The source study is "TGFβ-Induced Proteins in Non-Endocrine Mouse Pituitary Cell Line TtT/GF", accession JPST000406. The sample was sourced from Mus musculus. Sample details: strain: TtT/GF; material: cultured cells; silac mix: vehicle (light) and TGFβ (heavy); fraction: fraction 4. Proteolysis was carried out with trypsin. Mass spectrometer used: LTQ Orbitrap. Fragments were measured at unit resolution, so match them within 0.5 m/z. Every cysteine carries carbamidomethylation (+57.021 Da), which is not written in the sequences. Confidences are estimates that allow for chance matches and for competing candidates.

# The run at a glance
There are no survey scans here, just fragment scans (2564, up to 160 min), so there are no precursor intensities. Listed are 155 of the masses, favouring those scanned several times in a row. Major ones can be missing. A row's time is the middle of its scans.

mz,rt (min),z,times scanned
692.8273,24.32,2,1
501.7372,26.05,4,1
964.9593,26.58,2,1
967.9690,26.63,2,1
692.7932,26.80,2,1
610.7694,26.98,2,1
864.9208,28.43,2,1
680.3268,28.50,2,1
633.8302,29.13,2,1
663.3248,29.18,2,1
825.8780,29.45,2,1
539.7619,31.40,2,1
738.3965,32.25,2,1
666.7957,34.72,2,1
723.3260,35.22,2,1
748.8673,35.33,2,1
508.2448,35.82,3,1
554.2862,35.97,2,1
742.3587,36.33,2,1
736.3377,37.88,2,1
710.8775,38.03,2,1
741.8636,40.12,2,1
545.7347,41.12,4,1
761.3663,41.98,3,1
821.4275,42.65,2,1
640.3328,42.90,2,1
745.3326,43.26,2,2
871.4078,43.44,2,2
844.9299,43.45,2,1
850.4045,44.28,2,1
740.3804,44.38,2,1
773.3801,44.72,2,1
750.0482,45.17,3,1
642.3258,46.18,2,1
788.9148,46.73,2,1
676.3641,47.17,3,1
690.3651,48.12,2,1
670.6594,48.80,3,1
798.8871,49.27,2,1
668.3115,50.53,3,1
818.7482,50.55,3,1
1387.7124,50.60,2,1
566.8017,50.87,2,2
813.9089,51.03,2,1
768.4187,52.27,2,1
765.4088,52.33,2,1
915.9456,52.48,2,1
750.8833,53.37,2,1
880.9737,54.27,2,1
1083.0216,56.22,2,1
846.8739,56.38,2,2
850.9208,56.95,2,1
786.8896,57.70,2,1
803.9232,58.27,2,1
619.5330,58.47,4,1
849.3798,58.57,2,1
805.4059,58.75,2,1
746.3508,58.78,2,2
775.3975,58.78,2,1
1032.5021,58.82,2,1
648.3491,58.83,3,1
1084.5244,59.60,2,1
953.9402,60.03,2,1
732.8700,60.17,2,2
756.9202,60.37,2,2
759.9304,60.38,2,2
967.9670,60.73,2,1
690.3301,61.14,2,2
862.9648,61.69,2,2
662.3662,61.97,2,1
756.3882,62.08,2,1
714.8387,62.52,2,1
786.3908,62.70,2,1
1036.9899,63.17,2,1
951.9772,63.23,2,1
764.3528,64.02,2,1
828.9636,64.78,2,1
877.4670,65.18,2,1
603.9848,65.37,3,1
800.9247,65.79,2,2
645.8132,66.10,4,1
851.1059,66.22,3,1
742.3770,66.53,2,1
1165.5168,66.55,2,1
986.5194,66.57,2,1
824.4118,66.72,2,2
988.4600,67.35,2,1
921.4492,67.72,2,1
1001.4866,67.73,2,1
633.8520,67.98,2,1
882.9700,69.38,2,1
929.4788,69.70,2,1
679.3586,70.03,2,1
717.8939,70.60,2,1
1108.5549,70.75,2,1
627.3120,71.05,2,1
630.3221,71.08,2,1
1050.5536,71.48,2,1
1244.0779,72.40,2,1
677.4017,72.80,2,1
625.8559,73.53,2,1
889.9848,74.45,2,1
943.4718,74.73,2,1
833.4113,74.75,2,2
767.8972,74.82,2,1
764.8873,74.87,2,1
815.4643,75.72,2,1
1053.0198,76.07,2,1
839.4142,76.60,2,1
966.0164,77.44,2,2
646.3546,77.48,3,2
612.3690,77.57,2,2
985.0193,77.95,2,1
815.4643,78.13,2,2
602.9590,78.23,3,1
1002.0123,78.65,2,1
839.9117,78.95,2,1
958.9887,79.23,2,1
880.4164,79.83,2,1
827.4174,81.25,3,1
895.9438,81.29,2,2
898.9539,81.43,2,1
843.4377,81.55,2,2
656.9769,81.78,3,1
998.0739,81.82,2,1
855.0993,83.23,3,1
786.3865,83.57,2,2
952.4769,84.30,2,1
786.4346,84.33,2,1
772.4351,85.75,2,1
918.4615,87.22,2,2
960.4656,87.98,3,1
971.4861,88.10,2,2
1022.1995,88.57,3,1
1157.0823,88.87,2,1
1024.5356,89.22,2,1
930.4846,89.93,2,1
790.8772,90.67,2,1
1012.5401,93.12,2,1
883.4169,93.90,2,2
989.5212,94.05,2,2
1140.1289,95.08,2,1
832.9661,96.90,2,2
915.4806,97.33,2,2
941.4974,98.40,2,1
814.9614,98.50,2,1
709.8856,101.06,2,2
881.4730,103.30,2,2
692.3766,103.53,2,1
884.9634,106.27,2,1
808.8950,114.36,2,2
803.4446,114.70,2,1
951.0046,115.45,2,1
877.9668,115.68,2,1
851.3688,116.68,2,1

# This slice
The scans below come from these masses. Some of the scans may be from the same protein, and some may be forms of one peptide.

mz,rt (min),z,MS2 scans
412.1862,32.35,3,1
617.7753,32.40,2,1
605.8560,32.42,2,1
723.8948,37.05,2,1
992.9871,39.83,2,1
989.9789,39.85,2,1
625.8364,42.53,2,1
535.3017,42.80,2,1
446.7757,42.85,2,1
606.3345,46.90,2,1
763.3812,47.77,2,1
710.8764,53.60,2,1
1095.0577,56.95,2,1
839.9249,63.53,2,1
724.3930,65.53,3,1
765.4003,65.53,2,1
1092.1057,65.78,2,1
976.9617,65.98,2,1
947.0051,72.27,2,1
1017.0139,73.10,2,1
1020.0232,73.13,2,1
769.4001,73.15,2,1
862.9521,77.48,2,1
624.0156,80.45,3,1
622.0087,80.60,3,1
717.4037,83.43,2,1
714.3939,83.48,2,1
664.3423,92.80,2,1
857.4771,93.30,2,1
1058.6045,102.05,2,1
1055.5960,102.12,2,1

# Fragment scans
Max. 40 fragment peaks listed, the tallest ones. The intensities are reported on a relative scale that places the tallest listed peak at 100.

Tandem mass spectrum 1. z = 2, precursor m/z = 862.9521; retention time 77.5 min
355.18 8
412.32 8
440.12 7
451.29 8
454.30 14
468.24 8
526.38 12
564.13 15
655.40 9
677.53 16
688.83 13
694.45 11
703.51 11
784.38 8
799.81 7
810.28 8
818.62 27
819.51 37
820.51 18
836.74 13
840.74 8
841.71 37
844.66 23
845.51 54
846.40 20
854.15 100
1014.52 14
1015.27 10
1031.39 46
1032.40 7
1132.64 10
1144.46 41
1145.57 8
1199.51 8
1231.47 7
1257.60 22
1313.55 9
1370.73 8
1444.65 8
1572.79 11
Putative IDs:
#1 QLLLLLCSEENMQK[Label:13C(6)] | 0.99
Protein: Leucine-rich PPR motif-containing protein, mitochondrial (Lrpprc, Q6PB66)
Identified fragments:
b3 355.18
y3 412.32
b4-NH3 451.29
b4 468.24
y4 526.38
y5 655.40
b6-NH3 677.53
b6 694.45
y6 784.38
precursor-H2O 2+ 854.15
y8 1031.39
y8 M+1 1032.40
y9 1144.46
y9 M+1 1145.57
b10 1199.51
y10 1257.60
b11 1313.55
y11 1370.73
b12 1444.65
b13 1572.79

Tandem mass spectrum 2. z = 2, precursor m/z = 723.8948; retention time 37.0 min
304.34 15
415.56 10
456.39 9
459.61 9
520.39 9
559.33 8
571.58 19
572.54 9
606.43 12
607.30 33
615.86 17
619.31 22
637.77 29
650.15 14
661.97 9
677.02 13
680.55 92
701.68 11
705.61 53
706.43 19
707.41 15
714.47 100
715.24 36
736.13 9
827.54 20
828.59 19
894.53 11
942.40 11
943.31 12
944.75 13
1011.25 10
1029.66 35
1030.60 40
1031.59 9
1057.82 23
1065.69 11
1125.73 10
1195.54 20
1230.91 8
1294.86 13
Putative IDs:
#1 FGVLSDSK[Label:13C(6)]PEEVK[Label:13C(6)] | 0.99
Protein: Nuclear pore complex protein Nup153 (Nup153, E9Q3G8)
Identified fragments:
b3 304.34
y5 607.30
b6 619.31
precursor-H2O 2+ 714.47
y9 1030.60
y9 M+1 1031.59
y10-H2O 1125.73
b11 1195.54
b12 1294.86

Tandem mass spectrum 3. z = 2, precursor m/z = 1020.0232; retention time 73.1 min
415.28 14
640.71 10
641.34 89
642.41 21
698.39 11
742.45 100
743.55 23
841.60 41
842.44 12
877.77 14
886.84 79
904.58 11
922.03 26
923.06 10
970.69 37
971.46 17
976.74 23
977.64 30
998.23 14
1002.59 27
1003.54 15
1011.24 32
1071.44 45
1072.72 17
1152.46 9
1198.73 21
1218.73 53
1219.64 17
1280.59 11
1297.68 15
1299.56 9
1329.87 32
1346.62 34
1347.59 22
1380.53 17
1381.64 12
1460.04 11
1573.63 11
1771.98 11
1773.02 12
Putative IDs:
#1 VPAPTNLQFTEVTPESFR[Label:13C(6)] | 0.99
Protein: Collagen alpha-1(XII) chain (Col12a1, Q60847)
Identified fragments:
y3 415.28
y5 641.34
y5 M+1 642.41
y6 742.45
y6 M+1 743.55
y7 841.60
y7 M+1 842.44
y15-H2O 2+ 877.77
y15 2+ 886.84
y16 2+ 922.03
y8 or y17 2+ 970.69
precursor-H2O 2+ 1011.24
y9 1071.44
b11 1198.73
y10 1218.73
y10 M+1 1219.64
b12-NH3 1280.59
b12 1297.68
y11 1346.62
y11 M+1 1347.59
y12 1460.04
y13 1573.63
y15 1771.98
y15 M+1 1773.02

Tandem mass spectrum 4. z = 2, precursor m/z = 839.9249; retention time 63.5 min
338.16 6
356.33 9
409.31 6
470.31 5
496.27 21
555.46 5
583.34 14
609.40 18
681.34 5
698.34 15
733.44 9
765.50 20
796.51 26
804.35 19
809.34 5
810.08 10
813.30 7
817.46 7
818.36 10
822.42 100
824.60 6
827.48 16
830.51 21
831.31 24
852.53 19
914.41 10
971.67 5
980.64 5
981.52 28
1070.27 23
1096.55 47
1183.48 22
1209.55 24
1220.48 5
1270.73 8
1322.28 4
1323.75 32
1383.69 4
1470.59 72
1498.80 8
Putative IDs:
#1 AHFNLDESGVLSLDR[Label:13C(6)] | 0.99
Protein: Hypoxia up-regulated protein 1 (Hyou1, Q9JKR6)
Identified fragments:
b3-H2O 338.16
b3 356.33
y3 409.31
b4 470.31
y4 496.27
a5 555.46
b5 583.34
y5 609.40
b6-NH3 681.34
b6 698.34
y7 765.50
y14 2+ 804.35
b7-H2O 809.34
b7 827.48
y8 852.53
b8 914.41
y9 981.52
y10 1096.55
b11 1183.48
y11 1209.55
b12 1270.73
y12 1323.75
b13 1383.69
y13 1470.59
b14 1498.80

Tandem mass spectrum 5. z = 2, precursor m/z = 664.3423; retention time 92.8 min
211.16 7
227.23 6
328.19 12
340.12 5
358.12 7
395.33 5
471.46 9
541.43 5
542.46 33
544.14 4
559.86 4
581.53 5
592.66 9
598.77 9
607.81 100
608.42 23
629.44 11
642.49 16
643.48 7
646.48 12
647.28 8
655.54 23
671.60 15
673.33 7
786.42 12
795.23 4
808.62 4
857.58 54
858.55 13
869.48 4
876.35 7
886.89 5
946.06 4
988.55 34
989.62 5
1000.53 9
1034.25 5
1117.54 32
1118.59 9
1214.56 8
Putative IDs:
#1 LPEMWETLFR[Label:13C(6)] | 0.99
Protein: Proteasome adapter and scaffold protein ECM29 (Ecpas, Q6PDI5)
Identified fragments:
b2 211.16
y2 328.19
b3 340.12
b4 471.46
y4 542.46
y9-H2O 2+ 598.77
y9 2+ 607.81
a5 629.44
precursor-H2O 2+ 655.54
y5 671.60
b6 786.42
y6 857.58
y6 M+1 858.55
b7-H2O 869.48
y7 988.55
y7 M+1 989.62
b8 1000.53
y8 1117.54
y8 M+1 1118.59
y9 1214.56

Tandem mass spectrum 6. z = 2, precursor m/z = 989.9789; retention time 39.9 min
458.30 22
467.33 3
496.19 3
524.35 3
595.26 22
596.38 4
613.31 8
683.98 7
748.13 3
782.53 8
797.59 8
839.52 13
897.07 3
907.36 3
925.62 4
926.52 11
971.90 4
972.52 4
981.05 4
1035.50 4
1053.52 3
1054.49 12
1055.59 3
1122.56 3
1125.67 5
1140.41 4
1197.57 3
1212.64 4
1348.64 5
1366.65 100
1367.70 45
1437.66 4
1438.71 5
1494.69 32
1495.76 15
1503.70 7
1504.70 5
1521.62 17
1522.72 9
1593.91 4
Putative IDs:
#1 GEAGAVGAPGSAGASGPGGLPGER | 0.99
Protein: Collagen alpha-2(I) chain (Col1a2, Q01149)
Identified fragments:
y4 458.30
b6-H2O 467.33
b7-H2O 524.35
b8-H2O 595.26
b8-H2O M+1 596.38
b8 613.31
y16 2+ 683.98
y18 2+ 748.13
y8 782.53
y19 2+ 797.59
y9 839.52
y22 2+ 897.07
b12-H2O 907.36
b12 925.62
y10 926.52
precursor-H2O 2+ 981.05
b14-H2O 1035.50
b14 1053.52
y12 1054.49
y12 M+1 1055.59
b15-H2O 1122.56
y13 1125.67
b15 1140.41
b16 1197.57
y14 1212.64
y16-H2O 1348.64
y16 1366.65
y16 M+1 1367.70
y17 1437.66
y17 M+1 1438.71
y18 1494.69
y18 M+1 1495.76
b20-H2O 1503.70
b20-H2O M+1 1504.70
b20 1521.62
b20 M+1 1522.72
y19 1593.91

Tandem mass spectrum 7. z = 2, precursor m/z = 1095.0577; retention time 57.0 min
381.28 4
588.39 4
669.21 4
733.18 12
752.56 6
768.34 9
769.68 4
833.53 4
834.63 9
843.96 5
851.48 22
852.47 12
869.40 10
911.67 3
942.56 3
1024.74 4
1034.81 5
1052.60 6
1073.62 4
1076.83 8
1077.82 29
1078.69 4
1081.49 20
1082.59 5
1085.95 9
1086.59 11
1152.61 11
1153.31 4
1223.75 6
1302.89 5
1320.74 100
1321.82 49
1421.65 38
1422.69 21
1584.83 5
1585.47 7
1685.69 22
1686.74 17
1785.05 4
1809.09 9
Putative IDs:
#1 QYLVTYTPAAGGETQEVTVR[Label:13C(6)] | 0.99
Protein: Collagen alpha-1(XII) chain (Col12a1, Q60847)
Identified fragments:
y3 381.28
b5-NH3 588.39
b6 768.34
y16-H2O 2+ 834.63
b7-H2O 851.48
b7 869.40
y9 1024.74
y10 1081.49
y10 M+1 1082.59
precursor-H2O 2+ 1085.95
y11 1152.61
y12 1223.75
y13 1320.74
y13 M+1 1321.82
y14 1421.65
y14 M+1 1422.69
y15 1584.83
y16 1685.69
y16 M+1 1686.74
y17 1785.05
b17 1809.09

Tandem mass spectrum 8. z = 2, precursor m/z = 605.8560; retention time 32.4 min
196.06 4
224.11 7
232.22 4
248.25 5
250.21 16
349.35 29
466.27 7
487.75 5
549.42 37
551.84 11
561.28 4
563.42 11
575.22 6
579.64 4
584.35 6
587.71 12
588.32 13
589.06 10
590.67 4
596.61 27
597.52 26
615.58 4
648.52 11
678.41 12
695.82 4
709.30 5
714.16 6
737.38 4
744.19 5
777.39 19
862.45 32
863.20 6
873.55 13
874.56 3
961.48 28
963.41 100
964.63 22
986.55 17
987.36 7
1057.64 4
Putative IDs:
#1 IK[Label:13C(6)]GEVDVDVPK[Label:13C(6)] | 0.99
Protein: AHNAK nucleoprotein (Ahnak, E9Q616)
Identified fragments:
y2-H2O 232.22
b2 248.25
y2 250.21
y3 349.35
y10 2+ 549.42
y5 563.42
b6 648.52
y6 678.41
y7 777.39
b8 862.45
b9 961.48
y9 963.41

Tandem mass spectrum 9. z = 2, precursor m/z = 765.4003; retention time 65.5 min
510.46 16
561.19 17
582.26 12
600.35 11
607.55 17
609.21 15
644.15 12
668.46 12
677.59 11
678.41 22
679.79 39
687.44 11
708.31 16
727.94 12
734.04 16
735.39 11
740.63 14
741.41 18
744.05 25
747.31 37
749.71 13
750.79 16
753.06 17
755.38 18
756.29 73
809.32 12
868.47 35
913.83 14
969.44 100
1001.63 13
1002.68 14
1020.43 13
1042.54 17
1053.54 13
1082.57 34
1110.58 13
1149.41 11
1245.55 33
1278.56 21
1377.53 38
Putative IDs:
#1 VGQYLTCVVEEVK[Label:13C(6)] | 0.99
Protein: Protein RRP5 homolog (Pdcd11, Q6NS46)
Identified fragments:
y4 510.46
b5 561.19
y5 609.21
b6-H2O 644.15
y11 2+ 687.44
y6 708.31
precursor-H2O 2+ 756.29
y7 868.47
y8 969.44
b9 1020.43
y9 1082.57
b10 1149.41
y10 1245.55
b11 1278.56
b12 1377.53

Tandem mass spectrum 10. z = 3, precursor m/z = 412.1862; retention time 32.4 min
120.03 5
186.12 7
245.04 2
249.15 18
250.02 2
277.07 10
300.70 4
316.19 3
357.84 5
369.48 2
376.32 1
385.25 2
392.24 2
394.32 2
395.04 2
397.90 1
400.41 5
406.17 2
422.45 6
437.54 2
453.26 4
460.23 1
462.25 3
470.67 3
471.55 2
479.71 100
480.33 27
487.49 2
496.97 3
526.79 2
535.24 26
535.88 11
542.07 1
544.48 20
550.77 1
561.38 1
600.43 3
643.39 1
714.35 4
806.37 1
Putative IDs:
#1 FEDENFHYK[Label:13C(6)] | 0.99
Protein: Peptidyl-prolyl cis-trans isomerase D (Ppid, Q9CR16)
Identified fragments:
a2 249.15
b2 277.07
y4 2+ 300.70
y2 316.19
y5 2+ 357.84
b3 392.24
y6 2+ 422.45
y3 453.26
y7-H2O 2+ 470.67
y7 2+ 479.71
y8-H2O 2+ 535.24
y8 2+ 544.48
y4 600.43
y5 714.35

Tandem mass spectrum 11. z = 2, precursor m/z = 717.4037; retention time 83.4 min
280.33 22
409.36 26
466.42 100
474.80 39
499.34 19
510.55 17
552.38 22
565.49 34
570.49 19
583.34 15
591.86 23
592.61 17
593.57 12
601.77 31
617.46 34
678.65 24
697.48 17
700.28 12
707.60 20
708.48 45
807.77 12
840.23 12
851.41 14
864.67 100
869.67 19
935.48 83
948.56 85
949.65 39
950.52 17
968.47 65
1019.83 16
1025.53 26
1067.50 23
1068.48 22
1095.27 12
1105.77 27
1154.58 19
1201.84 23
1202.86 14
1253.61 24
Putative IDs:
#1 SLQGLAGEIVGEVR[Label:13C(6)] | 0.99
Protein: Regulator of microtubule dynamics protein 3 (Rmdn3, Q3UJU9)
Identified fragments:
y2 280.33
y3 409.36
y4 466.42
b5 499.34
b6-H2O 552.38
y5 565.49
b6 570.49
y12 2+ 617.46
y6 678.65
precursor-H2O 2+ 708.48
y8 864.67
b9 869.67
y9 935.48
y11 1105.77

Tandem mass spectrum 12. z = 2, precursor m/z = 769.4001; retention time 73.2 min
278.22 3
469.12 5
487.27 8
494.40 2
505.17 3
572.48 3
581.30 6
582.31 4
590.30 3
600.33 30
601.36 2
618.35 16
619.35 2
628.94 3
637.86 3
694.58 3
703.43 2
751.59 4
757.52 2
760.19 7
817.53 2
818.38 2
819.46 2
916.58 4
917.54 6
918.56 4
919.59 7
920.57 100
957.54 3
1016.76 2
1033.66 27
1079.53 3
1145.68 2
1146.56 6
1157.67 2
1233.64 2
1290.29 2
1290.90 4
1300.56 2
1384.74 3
Putative IDs:
#1 SCGSLLPELSLAER[Label:13C(6)] | 0.99
Protein: Leucine-rich PPR motif-containing protein, mitochondrial (Lrpprc, Q6PB66)
Identified fragments:
b5-H2O 487.27
y4 494.40
b5 505.17
y5 581.30
a6 590.30
b6-H2O 600.33
b6-H2O M+1 601.36
b6 618.35
b6 M+1 619.35
y6 694.58
y8 920.57
b9 957.54
y9 1033.66
y10 1146.56
b11 1157.67
y12 1290.90

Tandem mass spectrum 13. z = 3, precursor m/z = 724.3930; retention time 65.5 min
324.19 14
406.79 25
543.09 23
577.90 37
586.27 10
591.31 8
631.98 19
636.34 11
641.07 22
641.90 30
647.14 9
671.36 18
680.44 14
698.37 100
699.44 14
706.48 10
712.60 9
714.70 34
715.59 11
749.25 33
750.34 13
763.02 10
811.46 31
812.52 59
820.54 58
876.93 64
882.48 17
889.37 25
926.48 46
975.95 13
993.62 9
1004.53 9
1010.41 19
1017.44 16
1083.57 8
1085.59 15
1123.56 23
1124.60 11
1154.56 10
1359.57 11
Putative IDs:
#1 YGVVLDEIKPSSAPELQAVR | 0.99
Protein: Coatomer subunit epsilon (Cope, O89079)
Identified fragments:
y7 2+ 406.79
y11 2+ 577.90
y5 586.27
y12 2+ 641.90
b6 647.14
b13-H2O 2+ 671.36
b13 2+ 680.44
y13 2+ 698.37
y14 2+ 763.02
y15-H2O 2+ 811.46
y7 812.52
y15 2+ 820.54
y16 2+ 876.93
b8 889.37
y17 2+ 926.48
y18 2+ 975.95
y19 2+ 1004.53
b9 1017.44
y11 1154.56
b13 1359.57

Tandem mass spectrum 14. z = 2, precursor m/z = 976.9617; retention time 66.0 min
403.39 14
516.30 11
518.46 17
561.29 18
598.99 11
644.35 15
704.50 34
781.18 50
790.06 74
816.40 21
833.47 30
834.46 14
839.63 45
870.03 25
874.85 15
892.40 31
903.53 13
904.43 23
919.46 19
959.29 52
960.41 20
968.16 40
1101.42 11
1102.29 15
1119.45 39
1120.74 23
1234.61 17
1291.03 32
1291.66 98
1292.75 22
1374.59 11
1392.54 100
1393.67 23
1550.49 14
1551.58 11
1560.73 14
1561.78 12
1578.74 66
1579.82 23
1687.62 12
Putative IDs:
#1 FGAVWTGDNTAEWDHLK[Label:13C(6)] | 0.99
Protein: Neutral alpha-glucosidase AB (Ganab, Q8BHN3)
Identified fragments:
y3 403.39
y4 518.46
b5 561.29
b6-H2O 644.35
y5 704.50
y13 2+ 790.06
b8-H2O or y6-NH3 816.40
y6 833.47
y14 2+ 839.63
y15 2+ 874.85
y16 2+ 903.53
y7 904.43
precursor-H2O 2+ 968.16
y9 1119.45
b11 1120.74
y10 1234.61
y11 1291.66
y11 M+1 1292.75
y12-H2O 1374.59
y12 1392.54
y12 M+1 1393.67
b14 1550.49
b14 M+1 1551.58
y13-H2O 1560.73
y13-H2O M+1 1561.78
y13 1578.74
y13 M+1 1579.82
b15 1687.62

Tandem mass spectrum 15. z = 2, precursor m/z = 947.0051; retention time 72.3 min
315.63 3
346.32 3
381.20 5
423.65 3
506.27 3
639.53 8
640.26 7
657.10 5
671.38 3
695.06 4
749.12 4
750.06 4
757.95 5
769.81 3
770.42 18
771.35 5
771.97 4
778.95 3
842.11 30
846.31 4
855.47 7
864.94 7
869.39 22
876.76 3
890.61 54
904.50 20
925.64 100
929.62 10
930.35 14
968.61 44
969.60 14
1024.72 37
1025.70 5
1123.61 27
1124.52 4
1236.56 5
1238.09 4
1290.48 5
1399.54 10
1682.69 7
Putative IDs:
#1 LPPGEYIVVPSTFEPNK[Label:13C(6)] | 0.99
Protein: Calpain-1 catalytic subunit (Capn1, O35350)
Identified fragments:
y3-H2O 346.32
y5 640.26
b6 657.10
b7 770.42
b7 M+1 771.35
y15 2+ 842.11
b8 869.39
y16 2+ 890.61
y8 925.64
b9 968.61
b9 M+1 969.60
y9 1024.72
y9 M+1 1025.70
y10 1123.61
y11 1236.56
y12 1399.54
y15 1682.69

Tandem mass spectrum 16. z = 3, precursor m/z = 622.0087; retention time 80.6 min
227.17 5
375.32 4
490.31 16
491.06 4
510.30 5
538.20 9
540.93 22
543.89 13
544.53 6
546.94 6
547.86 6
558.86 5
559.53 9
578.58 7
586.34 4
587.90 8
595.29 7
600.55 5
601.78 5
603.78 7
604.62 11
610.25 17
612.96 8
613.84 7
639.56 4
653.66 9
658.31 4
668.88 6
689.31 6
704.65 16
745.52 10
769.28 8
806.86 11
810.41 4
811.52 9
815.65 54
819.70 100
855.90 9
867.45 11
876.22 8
Putative IDs:
#1 ILTEAEIDAHLVALAER | 0.99
Protein: Proteasome subunit alpha type-6 (Psma6, Q9QUM9)
Identified fragments:
b2 227.17
y3 375.32
y9 2+ 490.31
b5-H2O 510.30
b10-H2O 2+ 538.20
y5 559.53
b11 2+ 603.78
y11 2+ 604.62
b12 2+ 653.66
y6 658.31
y12 2+ 668.88
y13 2+ 704.65
b14 2+ 745.52
y14 2+ 769.28
y15 2+ 819.70
y16 2+ 876.22

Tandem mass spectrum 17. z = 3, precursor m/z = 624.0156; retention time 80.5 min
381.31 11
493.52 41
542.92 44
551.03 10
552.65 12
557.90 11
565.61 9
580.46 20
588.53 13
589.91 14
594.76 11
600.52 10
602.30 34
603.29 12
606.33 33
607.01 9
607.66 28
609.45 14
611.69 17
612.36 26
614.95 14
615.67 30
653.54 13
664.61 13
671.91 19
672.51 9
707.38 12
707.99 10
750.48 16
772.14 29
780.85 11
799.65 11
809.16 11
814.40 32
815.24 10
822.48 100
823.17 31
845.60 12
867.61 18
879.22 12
Relative to scan 16, the neutral mass is about 6.02 Da heavier. Recurring here: scan 16's b12 2+. Moved by the same mass, divided by the ion's charge: scan 16's y3 to 381.31, y6 to 664.61, y9 2+ to 493.52, y11 2+ to 607.66, y12 2+ to 671.91.
Putative IDs:
#1 ILTEAEIDAHLVALAER[Label:13C(6)] | 0.99
Protein: Proteasome subunit alpha type-6 (Psma6, Q9QUM9)
Identified fragments:
y3 381.31
y9 2+ 493.52
y10 2+ 551.03
y11 2+ 607.66
b12 2+ 653.54
y6 664.61
y12 2+ 671.91
y13 2+ 707.38
y14 2+ or b15-H2O 2+ 772.14
b15 2+ 780.85
y15 2+ 822.48
b16 2+ 845.60
y16 2+ 879.22

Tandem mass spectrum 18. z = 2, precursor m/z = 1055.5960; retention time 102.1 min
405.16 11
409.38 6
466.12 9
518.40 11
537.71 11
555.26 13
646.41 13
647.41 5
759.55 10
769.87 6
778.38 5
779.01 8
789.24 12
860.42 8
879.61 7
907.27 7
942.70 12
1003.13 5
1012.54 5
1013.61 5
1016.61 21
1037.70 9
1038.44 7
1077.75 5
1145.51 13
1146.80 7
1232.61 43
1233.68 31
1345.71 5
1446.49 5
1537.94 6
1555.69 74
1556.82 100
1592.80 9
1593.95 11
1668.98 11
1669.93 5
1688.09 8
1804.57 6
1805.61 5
Putative IDs:
#1 LLGASLPLLSEEQLQLVMR | 0.99
Protein: Myb-binding protein 1A (Mybbp1a, Q7TPV4)
Identified fragments:
y3 405.16
y4 518.40
b6 555.26
y5 646.41
y5 M+1 647.41
y6 759.55
y13 2+ 778.38
b9-H2O 860.42
y17 2+ 942.70
y8 1016.61
y9 1145.51
y10 1232.61
y10 M+1 1233.68
y11 1345.71
y13-H2O 1537.94
y13 1555.69
b15 1592.80
b15 M+1 1593.95
y14 1668.98
y14 M+1 1669.93
b16-H2O 1688.09

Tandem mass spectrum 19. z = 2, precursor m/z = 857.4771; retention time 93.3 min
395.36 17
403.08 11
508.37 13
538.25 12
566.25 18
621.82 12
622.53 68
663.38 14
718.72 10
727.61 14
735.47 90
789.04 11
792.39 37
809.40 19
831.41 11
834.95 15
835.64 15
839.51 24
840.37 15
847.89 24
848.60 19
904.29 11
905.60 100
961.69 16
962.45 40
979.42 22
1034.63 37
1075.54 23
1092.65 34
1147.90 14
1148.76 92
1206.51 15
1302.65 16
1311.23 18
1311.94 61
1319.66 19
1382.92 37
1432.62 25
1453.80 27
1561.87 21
Putative IDs:
#1 LFAAYNEGIINLLEK[Label:13C(6)] | 0.99
Protein: Phosphatidylinositol-binding clathrin assembly protein (Picalm, Q7M6Y3)
Identified fragments:
y3 395.36
b4 403.08
y4 508.37
a5 538.25
b5 566.25
y5 622.53
b6-NH3 663.38
y13 2+ 727.61
y6 735.47
b7-NH3 or y14-H2O 2+ 792.39
b7 809.40
y8 905.60
b9-H2O 961.69
b9-NH3 962.45
b9 979.42
y9 1034.63
b10-NH3 1075.54
b10 1092.65
y10 1148.76
b11 1206.51
b12-NH3 1302.65
y11 1311.94
b12 1319.66
y12 1382.92
b13 1432.62
y13 1453.80
b14 1561.87

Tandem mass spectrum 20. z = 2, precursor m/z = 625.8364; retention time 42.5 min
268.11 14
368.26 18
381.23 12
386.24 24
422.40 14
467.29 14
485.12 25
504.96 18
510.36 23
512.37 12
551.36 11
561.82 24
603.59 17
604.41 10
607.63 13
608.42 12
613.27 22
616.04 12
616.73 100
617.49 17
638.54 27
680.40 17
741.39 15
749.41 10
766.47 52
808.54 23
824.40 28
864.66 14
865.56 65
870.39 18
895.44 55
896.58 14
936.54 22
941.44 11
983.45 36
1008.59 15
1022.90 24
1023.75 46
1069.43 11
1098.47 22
Putative IDs:
#1 GAVSAVQQELDK[Label:13C(6)] | 0.99
Protein: Methionine aminopeptidase 2 (Metap2, O08663)
Identified fragments:
y2 268.11
b5-H2O 368.26
y3 381.23
b5 386.24
b6-H2O 467.29
b6 485.12
y4 510.36
y9 2+ 512.37
y10 2+ 561.82
b7 613.27
precursor-H2O 2+ 616.73
y5 638.54
b8 741.39
y6-NH3 749.41
y6 766.47
y7 865.56
b9 870.39
y8 936.54
b10 983.45
y9 1023.75
b11 1098.47

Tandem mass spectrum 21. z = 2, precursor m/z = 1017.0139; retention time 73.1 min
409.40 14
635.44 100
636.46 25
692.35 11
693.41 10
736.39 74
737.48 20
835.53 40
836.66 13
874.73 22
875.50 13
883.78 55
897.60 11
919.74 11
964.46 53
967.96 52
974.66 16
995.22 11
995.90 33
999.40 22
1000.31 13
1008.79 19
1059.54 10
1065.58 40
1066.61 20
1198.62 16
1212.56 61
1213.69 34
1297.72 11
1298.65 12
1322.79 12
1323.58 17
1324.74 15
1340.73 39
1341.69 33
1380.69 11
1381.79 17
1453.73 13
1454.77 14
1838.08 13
Compared with scan 3, the neutral mass is about 6.02 Da lighter. The peaks in common include that scan's b11 and b12. Moved by the same mass: that scan's y3 to 409.40, y5 to 635.44, y6 to 736.39, y7 to 835.53, y9 to 1065.58.
Putative IDs:
#1 VPAPTNLQFTEVTPESFR | 0.99
Protein: Collagen alpha-1(XII) chain (Col12a1, Q60847)
Identified fragments:
y3 409.40
y5 635.44
y5 M+1 636.46
b7 693.41
y6 736.39
y6 M+1 737.48
y7 835.53
y7 M+1 836.66
y15-H2O 2+ 874.73
y15 2+ 883.78
y8 964.46
y17 2+ 967.96
y9 1065.58
y9 M+1 1066.61
b11 1198.62
y10 1212.56
y10 M+1 1213.69
b12 1297.72
y11-H2O 1322.79
y11-NH3 1323.58
y11-NH3 M+1 1324.74
y11 1340.73
y11 M+1 1341.69
b13-H2O 1380.69
b13-NH3 1381.79
y12 1453.73
y12 M+1 1454.77

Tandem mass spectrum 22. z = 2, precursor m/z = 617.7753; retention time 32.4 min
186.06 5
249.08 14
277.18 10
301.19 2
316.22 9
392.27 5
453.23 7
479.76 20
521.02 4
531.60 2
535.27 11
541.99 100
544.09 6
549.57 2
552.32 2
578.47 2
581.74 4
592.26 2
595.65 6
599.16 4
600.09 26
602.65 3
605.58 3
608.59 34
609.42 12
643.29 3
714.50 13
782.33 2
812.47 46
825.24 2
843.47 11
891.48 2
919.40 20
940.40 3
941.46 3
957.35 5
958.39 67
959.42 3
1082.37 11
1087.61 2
Same neutral mass as scan 10, at another charge and at about the same time. Recurring here: that scan's b2, b3, y2, y3, y4, y5 and y7 2+.
Putative IDs:
#1 FEDENFHYK[Label:13C(6)] | 0.99
Protein: Peptidyl-prolyl cis-trans isomerase D (Ppid, Q9CR16)
Identified fragments:
a2 249.08
b2 277.18
y2 316.22
b3 392.27
y3 453.23
y7 2+ 479.76
b4 521.02
y8-H2O 2+ 535.27
b8 2+ 541.99
y4 600.09
precursor-H2O 2+ 608.59
y5 714.50
b6 782.33
y6 843.47
a7 891.48
b7 919.40
y7-H2O 940.40
y7 958.39
y7 M+1 959.42
b8 1082.37
y8 1087.61

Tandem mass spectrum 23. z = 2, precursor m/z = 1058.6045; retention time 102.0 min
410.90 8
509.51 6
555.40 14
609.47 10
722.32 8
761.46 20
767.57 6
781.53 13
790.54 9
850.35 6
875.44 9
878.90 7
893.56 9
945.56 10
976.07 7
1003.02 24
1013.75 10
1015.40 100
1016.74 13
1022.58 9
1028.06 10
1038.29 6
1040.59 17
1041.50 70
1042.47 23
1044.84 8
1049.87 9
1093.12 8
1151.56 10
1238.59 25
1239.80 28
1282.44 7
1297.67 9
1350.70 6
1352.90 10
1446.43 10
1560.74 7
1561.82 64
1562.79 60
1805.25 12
Compared with scan 18, the neutral mass is about 6.02 Da heavier. The peaks in common include that scan's b6. Moved by the same mass, divided by the ion's charge: that scan's y8 to 1022.58, y9 to 1151.56, y10 to 1238.59, y13 to 1561.82, y13 2+ to 781.53.
Putative IDs:
#1 LLGASLPLLSEEQLQLVMR[Label:13C(6)] | 0.90
Protein: Myb-binding protein 1A (Mybbp1a, Q7TPV4)
Identified fragments:
b6 555.40
y13 2+ 781.53
y7-H2O 875.44
y7 893.56
y17 2+ 945.56
y8 1022.58
precursor-H2O 2+ 1049.87
y9 1151.56
y10 1238.59
y13 1561.82
y13 M+1 1562.79

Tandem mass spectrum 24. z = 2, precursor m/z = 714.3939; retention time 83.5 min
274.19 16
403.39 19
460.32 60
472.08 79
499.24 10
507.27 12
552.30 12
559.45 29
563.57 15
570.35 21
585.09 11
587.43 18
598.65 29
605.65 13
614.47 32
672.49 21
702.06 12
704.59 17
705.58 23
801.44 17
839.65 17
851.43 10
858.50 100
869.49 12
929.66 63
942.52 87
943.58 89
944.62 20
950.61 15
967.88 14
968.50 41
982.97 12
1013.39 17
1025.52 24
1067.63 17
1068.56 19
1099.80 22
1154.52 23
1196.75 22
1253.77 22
Against scan 11, the neutral mass is about 6.02 Da lighter. The peaks in common include that scan's b5, b6 and b9. Moved by the same mass: scan 11's y2 to 274.19, y3 to 403.39, y4 to 460.32, y5 to 559.45, y6 to 672.49.
Putative IDs:
#1 SLQGLAGEIVGEVR | 0.99
Protein: Regulator of microtubule dynamics protein 3 (Rmdn3, Q3UJU9)
Identified fragments:
y2 274.19
y3 403.39
y4 460.32
b5 499.24
b6-H2O 552.30
y5 559.45
b6 570.35
y12 2+ 614.47
y6 672.49
precursor-H2O 2+ 705.58
y7 801.44
b9-H2O 851.43
y8 858.50
b9 869.49
y9 929.66
b10-H2O 950.61
b10 968.50
b11 1025.52
y11 1099.80
b12 1154.52
b13 1253.77

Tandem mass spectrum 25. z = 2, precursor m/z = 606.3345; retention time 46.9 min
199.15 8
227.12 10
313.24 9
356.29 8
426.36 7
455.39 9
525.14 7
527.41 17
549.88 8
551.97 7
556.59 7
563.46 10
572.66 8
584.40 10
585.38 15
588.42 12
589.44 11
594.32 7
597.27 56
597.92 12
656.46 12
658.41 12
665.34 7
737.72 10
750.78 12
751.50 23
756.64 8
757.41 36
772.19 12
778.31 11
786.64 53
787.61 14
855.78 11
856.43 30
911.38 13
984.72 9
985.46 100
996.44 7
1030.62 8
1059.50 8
Putative IDs:
#1 LIEVTETICK[Label:13C(6)] | 0.99
Protein: Protein canopy homolog 3 (Cnpy3, Q9DAU1)
Identified fragments:
a2 199.15
b2 227.12
y2 313.24
b3 356.29
y3 426.36
b4 455.39
y4 527.41
y9 2+ 549.88
b5 556.59
precursor-H2O 2+ 597.27
y5 656.46
y6 757.41
b7 786.64
b7 M+1 787.61
y7 856.43
y8 985.46
b9 1059.50

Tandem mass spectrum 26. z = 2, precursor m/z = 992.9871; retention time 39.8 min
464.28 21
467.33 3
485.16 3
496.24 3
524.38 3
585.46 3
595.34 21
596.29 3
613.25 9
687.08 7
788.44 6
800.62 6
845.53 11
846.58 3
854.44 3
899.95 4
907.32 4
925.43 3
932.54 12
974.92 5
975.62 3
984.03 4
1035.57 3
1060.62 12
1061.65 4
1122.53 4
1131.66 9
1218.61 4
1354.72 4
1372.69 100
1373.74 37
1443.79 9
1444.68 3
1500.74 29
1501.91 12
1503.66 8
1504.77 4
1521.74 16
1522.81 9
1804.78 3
Against scan 6, the neutral mass is about 6.02 Da heavier. Shared peaks include scan 6's b8, b12 and b20. Shifted by that mass: scan 6's y4 to 464.28, y8 to 788.44, y9 to 845.53, y10 to 932.54, y12 to 1060.62.
Putative IDs:
#1 GEAGAVGAPGSAGASGPGGLPGER[Label:13C(6)] | 0.99
Protein: Collagen alpha-2(I) chain (Col1a2, Q01149)
Identified fragments:
y4 464.28
b6-H2O 467.33
b6 485.16
b7-H2O 524.38
a8 585.46
b8-H2O 595.34
b8 613.25
y16 2+ 687.08
y8 788.44
y19 2+ 800.62
y9 845.53
y9 M+1 846.58
b11 854.44
y22 2+ 899.95
b12-H2O 907.32
b12 925.43
y10 932.54
precursor-H2O 2+ 984.03
b14-H2O 1035.57
y12 1060.62
y12 M+1 1061.65
b15-H2O 1122.53
y13 1131.66
y14 1218.61
y16-H2O 1354.72
y16 1372.69
y16 M+1 1373.74
y17 1443.79
y17 M+1 1444.68
y18 1500.74
y18 M+1 1501.91
b20-H2O 1503.66
b20 1521.74
b20 M+1 1522.81
b23 1804.78

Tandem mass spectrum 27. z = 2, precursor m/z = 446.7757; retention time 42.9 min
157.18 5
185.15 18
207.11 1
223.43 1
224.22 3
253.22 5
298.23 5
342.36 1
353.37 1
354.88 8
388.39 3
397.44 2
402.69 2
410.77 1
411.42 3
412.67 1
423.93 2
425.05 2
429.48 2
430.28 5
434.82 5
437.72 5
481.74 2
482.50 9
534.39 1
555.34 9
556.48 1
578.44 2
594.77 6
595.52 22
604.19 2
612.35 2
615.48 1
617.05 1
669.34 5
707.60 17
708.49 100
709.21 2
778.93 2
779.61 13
Putative IDs:
#1 IALLEEAK[Label:13C(6)] | 0.95
Protein: Radixin (Rdx, P26043) (or a close relative)
Identified fragments:
a2 157.18
b2 185.15
y2 224.22
b3 298.23
y6 2+ 354.88
b4 411.42
y4 482.50
y5-NH3 578.44
y5 595.52
b6 669.34
y6 708.49
y7 779.61

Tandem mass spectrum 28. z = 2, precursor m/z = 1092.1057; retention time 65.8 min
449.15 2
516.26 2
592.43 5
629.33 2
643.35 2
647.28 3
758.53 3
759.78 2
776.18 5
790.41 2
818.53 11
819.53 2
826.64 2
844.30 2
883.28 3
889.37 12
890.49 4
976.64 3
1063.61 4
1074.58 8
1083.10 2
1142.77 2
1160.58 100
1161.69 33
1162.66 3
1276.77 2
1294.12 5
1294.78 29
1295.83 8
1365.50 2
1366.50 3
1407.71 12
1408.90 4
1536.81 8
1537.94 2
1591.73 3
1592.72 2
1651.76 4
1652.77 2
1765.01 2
Compared with scan 13, this peptide measures about 12.04 Da heavier. Recurring here: that scan's b6. Moved by the same mass, divided by the ion's charge: scan 13's y15 2+ to 826.64, y16 2+ to 883.28.
Putative IDs:
#1 YGVVLDEIK[Label:13C(6)]PSSAPELQAVR[Label:13C(6)] | 0.99
Protein: Coatomer subunit epsilon (Cope, O89079)
Identified fragments:
y5 592.43
b6-H2O 629.33
b6 647.28
b7-H2O 758.53
b7 776.18
y7 818.53
y7 M+1 819.53
y15 2+ 826.64
y16 2+ 883.28
b8 or y8 889.37
y9 976.64
y10 1063.61
y11 1160.58
y11 M+1 1161.69
y12 or b12 1294.78
b13 1365.50
y13 1407.71
y13 M+1 1408.90
y14 1536.81
y14 M+1 1537.94
b15 1591.73
b15 M+1 1592.72
y15 1651.76
y15 M+1 1652.77

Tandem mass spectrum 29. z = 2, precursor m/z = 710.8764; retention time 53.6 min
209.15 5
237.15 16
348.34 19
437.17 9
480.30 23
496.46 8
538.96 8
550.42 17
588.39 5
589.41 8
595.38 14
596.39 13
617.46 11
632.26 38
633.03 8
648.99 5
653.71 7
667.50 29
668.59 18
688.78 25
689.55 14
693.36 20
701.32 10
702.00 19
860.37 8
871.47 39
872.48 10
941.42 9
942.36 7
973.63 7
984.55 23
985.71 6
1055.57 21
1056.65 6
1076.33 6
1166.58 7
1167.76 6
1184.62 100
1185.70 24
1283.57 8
Putative IDs:
#1 HVEAIYIDIADR[Label:13C(6)] | 0.99
Protein: Phosphatidylinositol transfer protein alpha isoform (Pitpna, P53810)
Identified fragments:
a2 209.15
b2 237.15
b6-H2O 2+ or b3-H2O 348.34
b4 437.17
y4 480.30
b5 550.42
y5 595.38
precursor-H2O 2+ 702.00
y7 871.47
y7 M+1 872.48
b8 941.42
b8 M+1 942.36
y8 984.55
y8 M+1 985.71
y9 1055.57
y9 M+1 1056.65
y10-H2O 1166.58
y10-H2O M+1 1167.76
y10 1184.62
y10 M+1 1185.70
y11 1283.57

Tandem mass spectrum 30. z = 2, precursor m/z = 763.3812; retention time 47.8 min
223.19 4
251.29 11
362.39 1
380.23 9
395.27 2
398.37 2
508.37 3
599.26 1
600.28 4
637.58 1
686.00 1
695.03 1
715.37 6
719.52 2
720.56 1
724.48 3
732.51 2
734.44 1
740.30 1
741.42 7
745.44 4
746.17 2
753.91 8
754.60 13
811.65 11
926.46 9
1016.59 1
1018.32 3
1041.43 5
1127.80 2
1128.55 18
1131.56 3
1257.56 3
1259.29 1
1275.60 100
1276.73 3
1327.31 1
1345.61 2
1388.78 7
Putative IDs:
#1 HIFSDDSSELTIR[Label:13C(6)] | 0.99
Protein: Neural cell adhesion molecule 1 (Ncam1, P13595)
Identified fragments:
a2 223.19
b2 251.29
b3-H2O 380.23
y3 395.27
y4 508.37
b5 600.28
b6 715.37
y6 724.48
precursor-H2O 2+ 754.60
y7 811.65
y8 926.46
b9 1018.32
y9 1041.43
y10 1128.55
b10 1131.56
y11-H2O 1257.56
y11 1275.60
y11 M+1 1276.73
b12 1345.61
y12 1388.78

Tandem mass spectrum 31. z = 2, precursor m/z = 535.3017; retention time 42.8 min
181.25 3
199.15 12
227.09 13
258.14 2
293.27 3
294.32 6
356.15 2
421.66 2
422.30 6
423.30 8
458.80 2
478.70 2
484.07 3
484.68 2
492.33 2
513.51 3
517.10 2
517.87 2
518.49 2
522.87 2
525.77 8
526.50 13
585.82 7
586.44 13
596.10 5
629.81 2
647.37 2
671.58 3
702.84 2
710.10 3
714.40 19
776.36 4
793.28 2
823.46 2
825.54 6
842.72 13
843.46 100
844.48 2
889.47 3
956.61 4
Putative IDs:
#1 LIEQYELR[Label:13C(6)] | 0.99
Protein: Alpha-taxilin (Txlna, Q6PAM1)
Identified fragments:
y1 181.25
a2 199.15
b2 227.09
y2 294.32
y6 2+ 422.30
y3 423.30
y7 2+ 478.70
precursor-H2O 2+ 526.50
y4 586.44
b5 647.37
y5 714.40
b6 776.36
y6-H2O 825.54
y6 843.46
y6 M+1 844.48
b7 889.47
y7 956.61

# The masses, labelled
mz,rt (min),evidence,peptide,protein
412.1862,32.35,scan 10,FEDENFHYK[Label:13C(6)],Ppid
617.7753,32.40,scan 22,FEDENFHYK[Label:13C(6)],Ppid
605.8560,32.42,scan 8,IK[Label:13C(6)]GEVDVDVPK[Label:13C(6)],Ahnak
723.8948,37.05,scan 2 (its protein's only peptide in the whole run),FGVLSDSK[Label:13C(6)]PEEVK[Label:13C(6)],Nup153 (rests on one peptide)
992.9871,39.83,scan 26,GEAGAVGAPGSAGASGPGGLPGER[Label:13C(6)],Col1a2
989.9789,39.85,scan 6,GEAGAVGAPGSAGASGPGGLPGER,Col1a2
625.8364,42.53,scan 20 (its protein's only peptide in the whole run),GAVSAVQQELDK[Label:13C(6)],Metap2 (rests on one peptide)
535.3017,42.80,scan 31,LIEQYELR[Label:13C(6)],Txlna
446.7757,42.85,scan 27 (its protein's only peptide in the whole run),IALLEEAK[Label:13C(6)],Rdx (or a close relative) (rests on one peptide)
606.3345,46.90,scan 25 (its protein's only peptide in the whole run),LIEVTETICK[Label:13C(6)],Cnpy3 (rests on one peptide)
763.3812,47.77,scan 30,HIFSDDSSELTIR[Label:13C(6)],Ncam1
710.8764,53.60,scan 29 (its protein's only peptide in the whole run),HVEAIYIDIADR[Label:13C(6)],Pitpna (rests on one peptide)
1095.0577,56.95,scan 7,QYLVTYTPAAGGETQEVTVR[Label:13C(6)],Col12a1
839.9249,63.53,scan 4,AHFNLDESGVLSLDR[Label:13C(6)],Hyou1
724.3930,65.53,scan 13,YGVVLDEIKPSSAPELQAVR,Cope
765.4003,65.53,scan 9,VGQYLTCVVEEVK[Label:13C(6)],Pdcd11
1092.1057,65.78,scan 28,YGVVLDEIK[Label:13C(6)]PSSAPELQAVR[Label:13C(6)],Cope
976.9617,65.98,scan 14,FGAVWTGDNTAEWDHLK[Label:13C(6)],Ganab
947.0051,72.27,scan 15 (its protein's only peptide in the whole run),LPPGEYIVVPSTFEPNK[Label:13C(6)],Capn1 (rests on one peptide)
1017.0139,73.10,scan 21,VPAPTNLQFTEVTPESFR,Col12a1
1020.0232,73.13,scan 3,VPAPTNLQFTEVTPESFR[Label:13C(6)],Col12a1
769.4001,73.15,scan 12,SCGSLLPELSLAER[Label:13C(6)],Lrpprc
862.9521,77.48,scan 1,QLLLLLCSEENMQK[Label:13C(6)],Lrpprc
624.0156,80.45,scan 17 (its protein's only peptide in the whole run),ILTEAEIDAHLVALAER[Label:13C(6)],Psma6 (rests on one peptide)
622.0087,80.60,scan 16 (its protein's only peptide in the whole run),ILTEAEIDAHLVALAER,Psma6 (rests on one peptide)
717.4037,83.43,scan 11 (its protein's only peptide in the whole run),SLQGLAGEIVGEVR[Label:13C(6)],Rmdn3 (rests on one peptide)
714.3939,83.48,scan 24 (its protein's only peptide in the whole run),SLQGLAGEIVGEVR,Rmdn3 (rests on one peptide)
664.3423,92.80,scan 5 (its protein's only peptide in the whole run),LPEMWETLFR[Label:13C(6)],Ecpas (rests on one peptide)
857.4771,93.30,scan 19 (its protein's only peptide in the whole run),LFAAYNEGIINLLEK[Label:13C(6)],Picalm (rests on one peptide)
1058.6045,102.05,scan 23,LLGASLPLLSEEQLQLVMR[Label:13C(6)],Mybbp1a
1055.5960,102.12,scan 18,LLGASLPLLSEEQLQLVMR,Mybbp1a

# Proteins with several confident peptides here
- Scans 1 and 12: 2 peptides of Leucine-rich PPR motif-containing protein, mitochondrial (Lrpprc, Q6PB66). These scans cover residues 128-141 and 683-696 of its 1392 residues.
- Scans 3, 7 and 21: 2 peptides of Collagen alpha-1(XII) chain (Col12a1, Q60847). These scans cover residues 843-862 and 1655-1672 of its 3120 residues.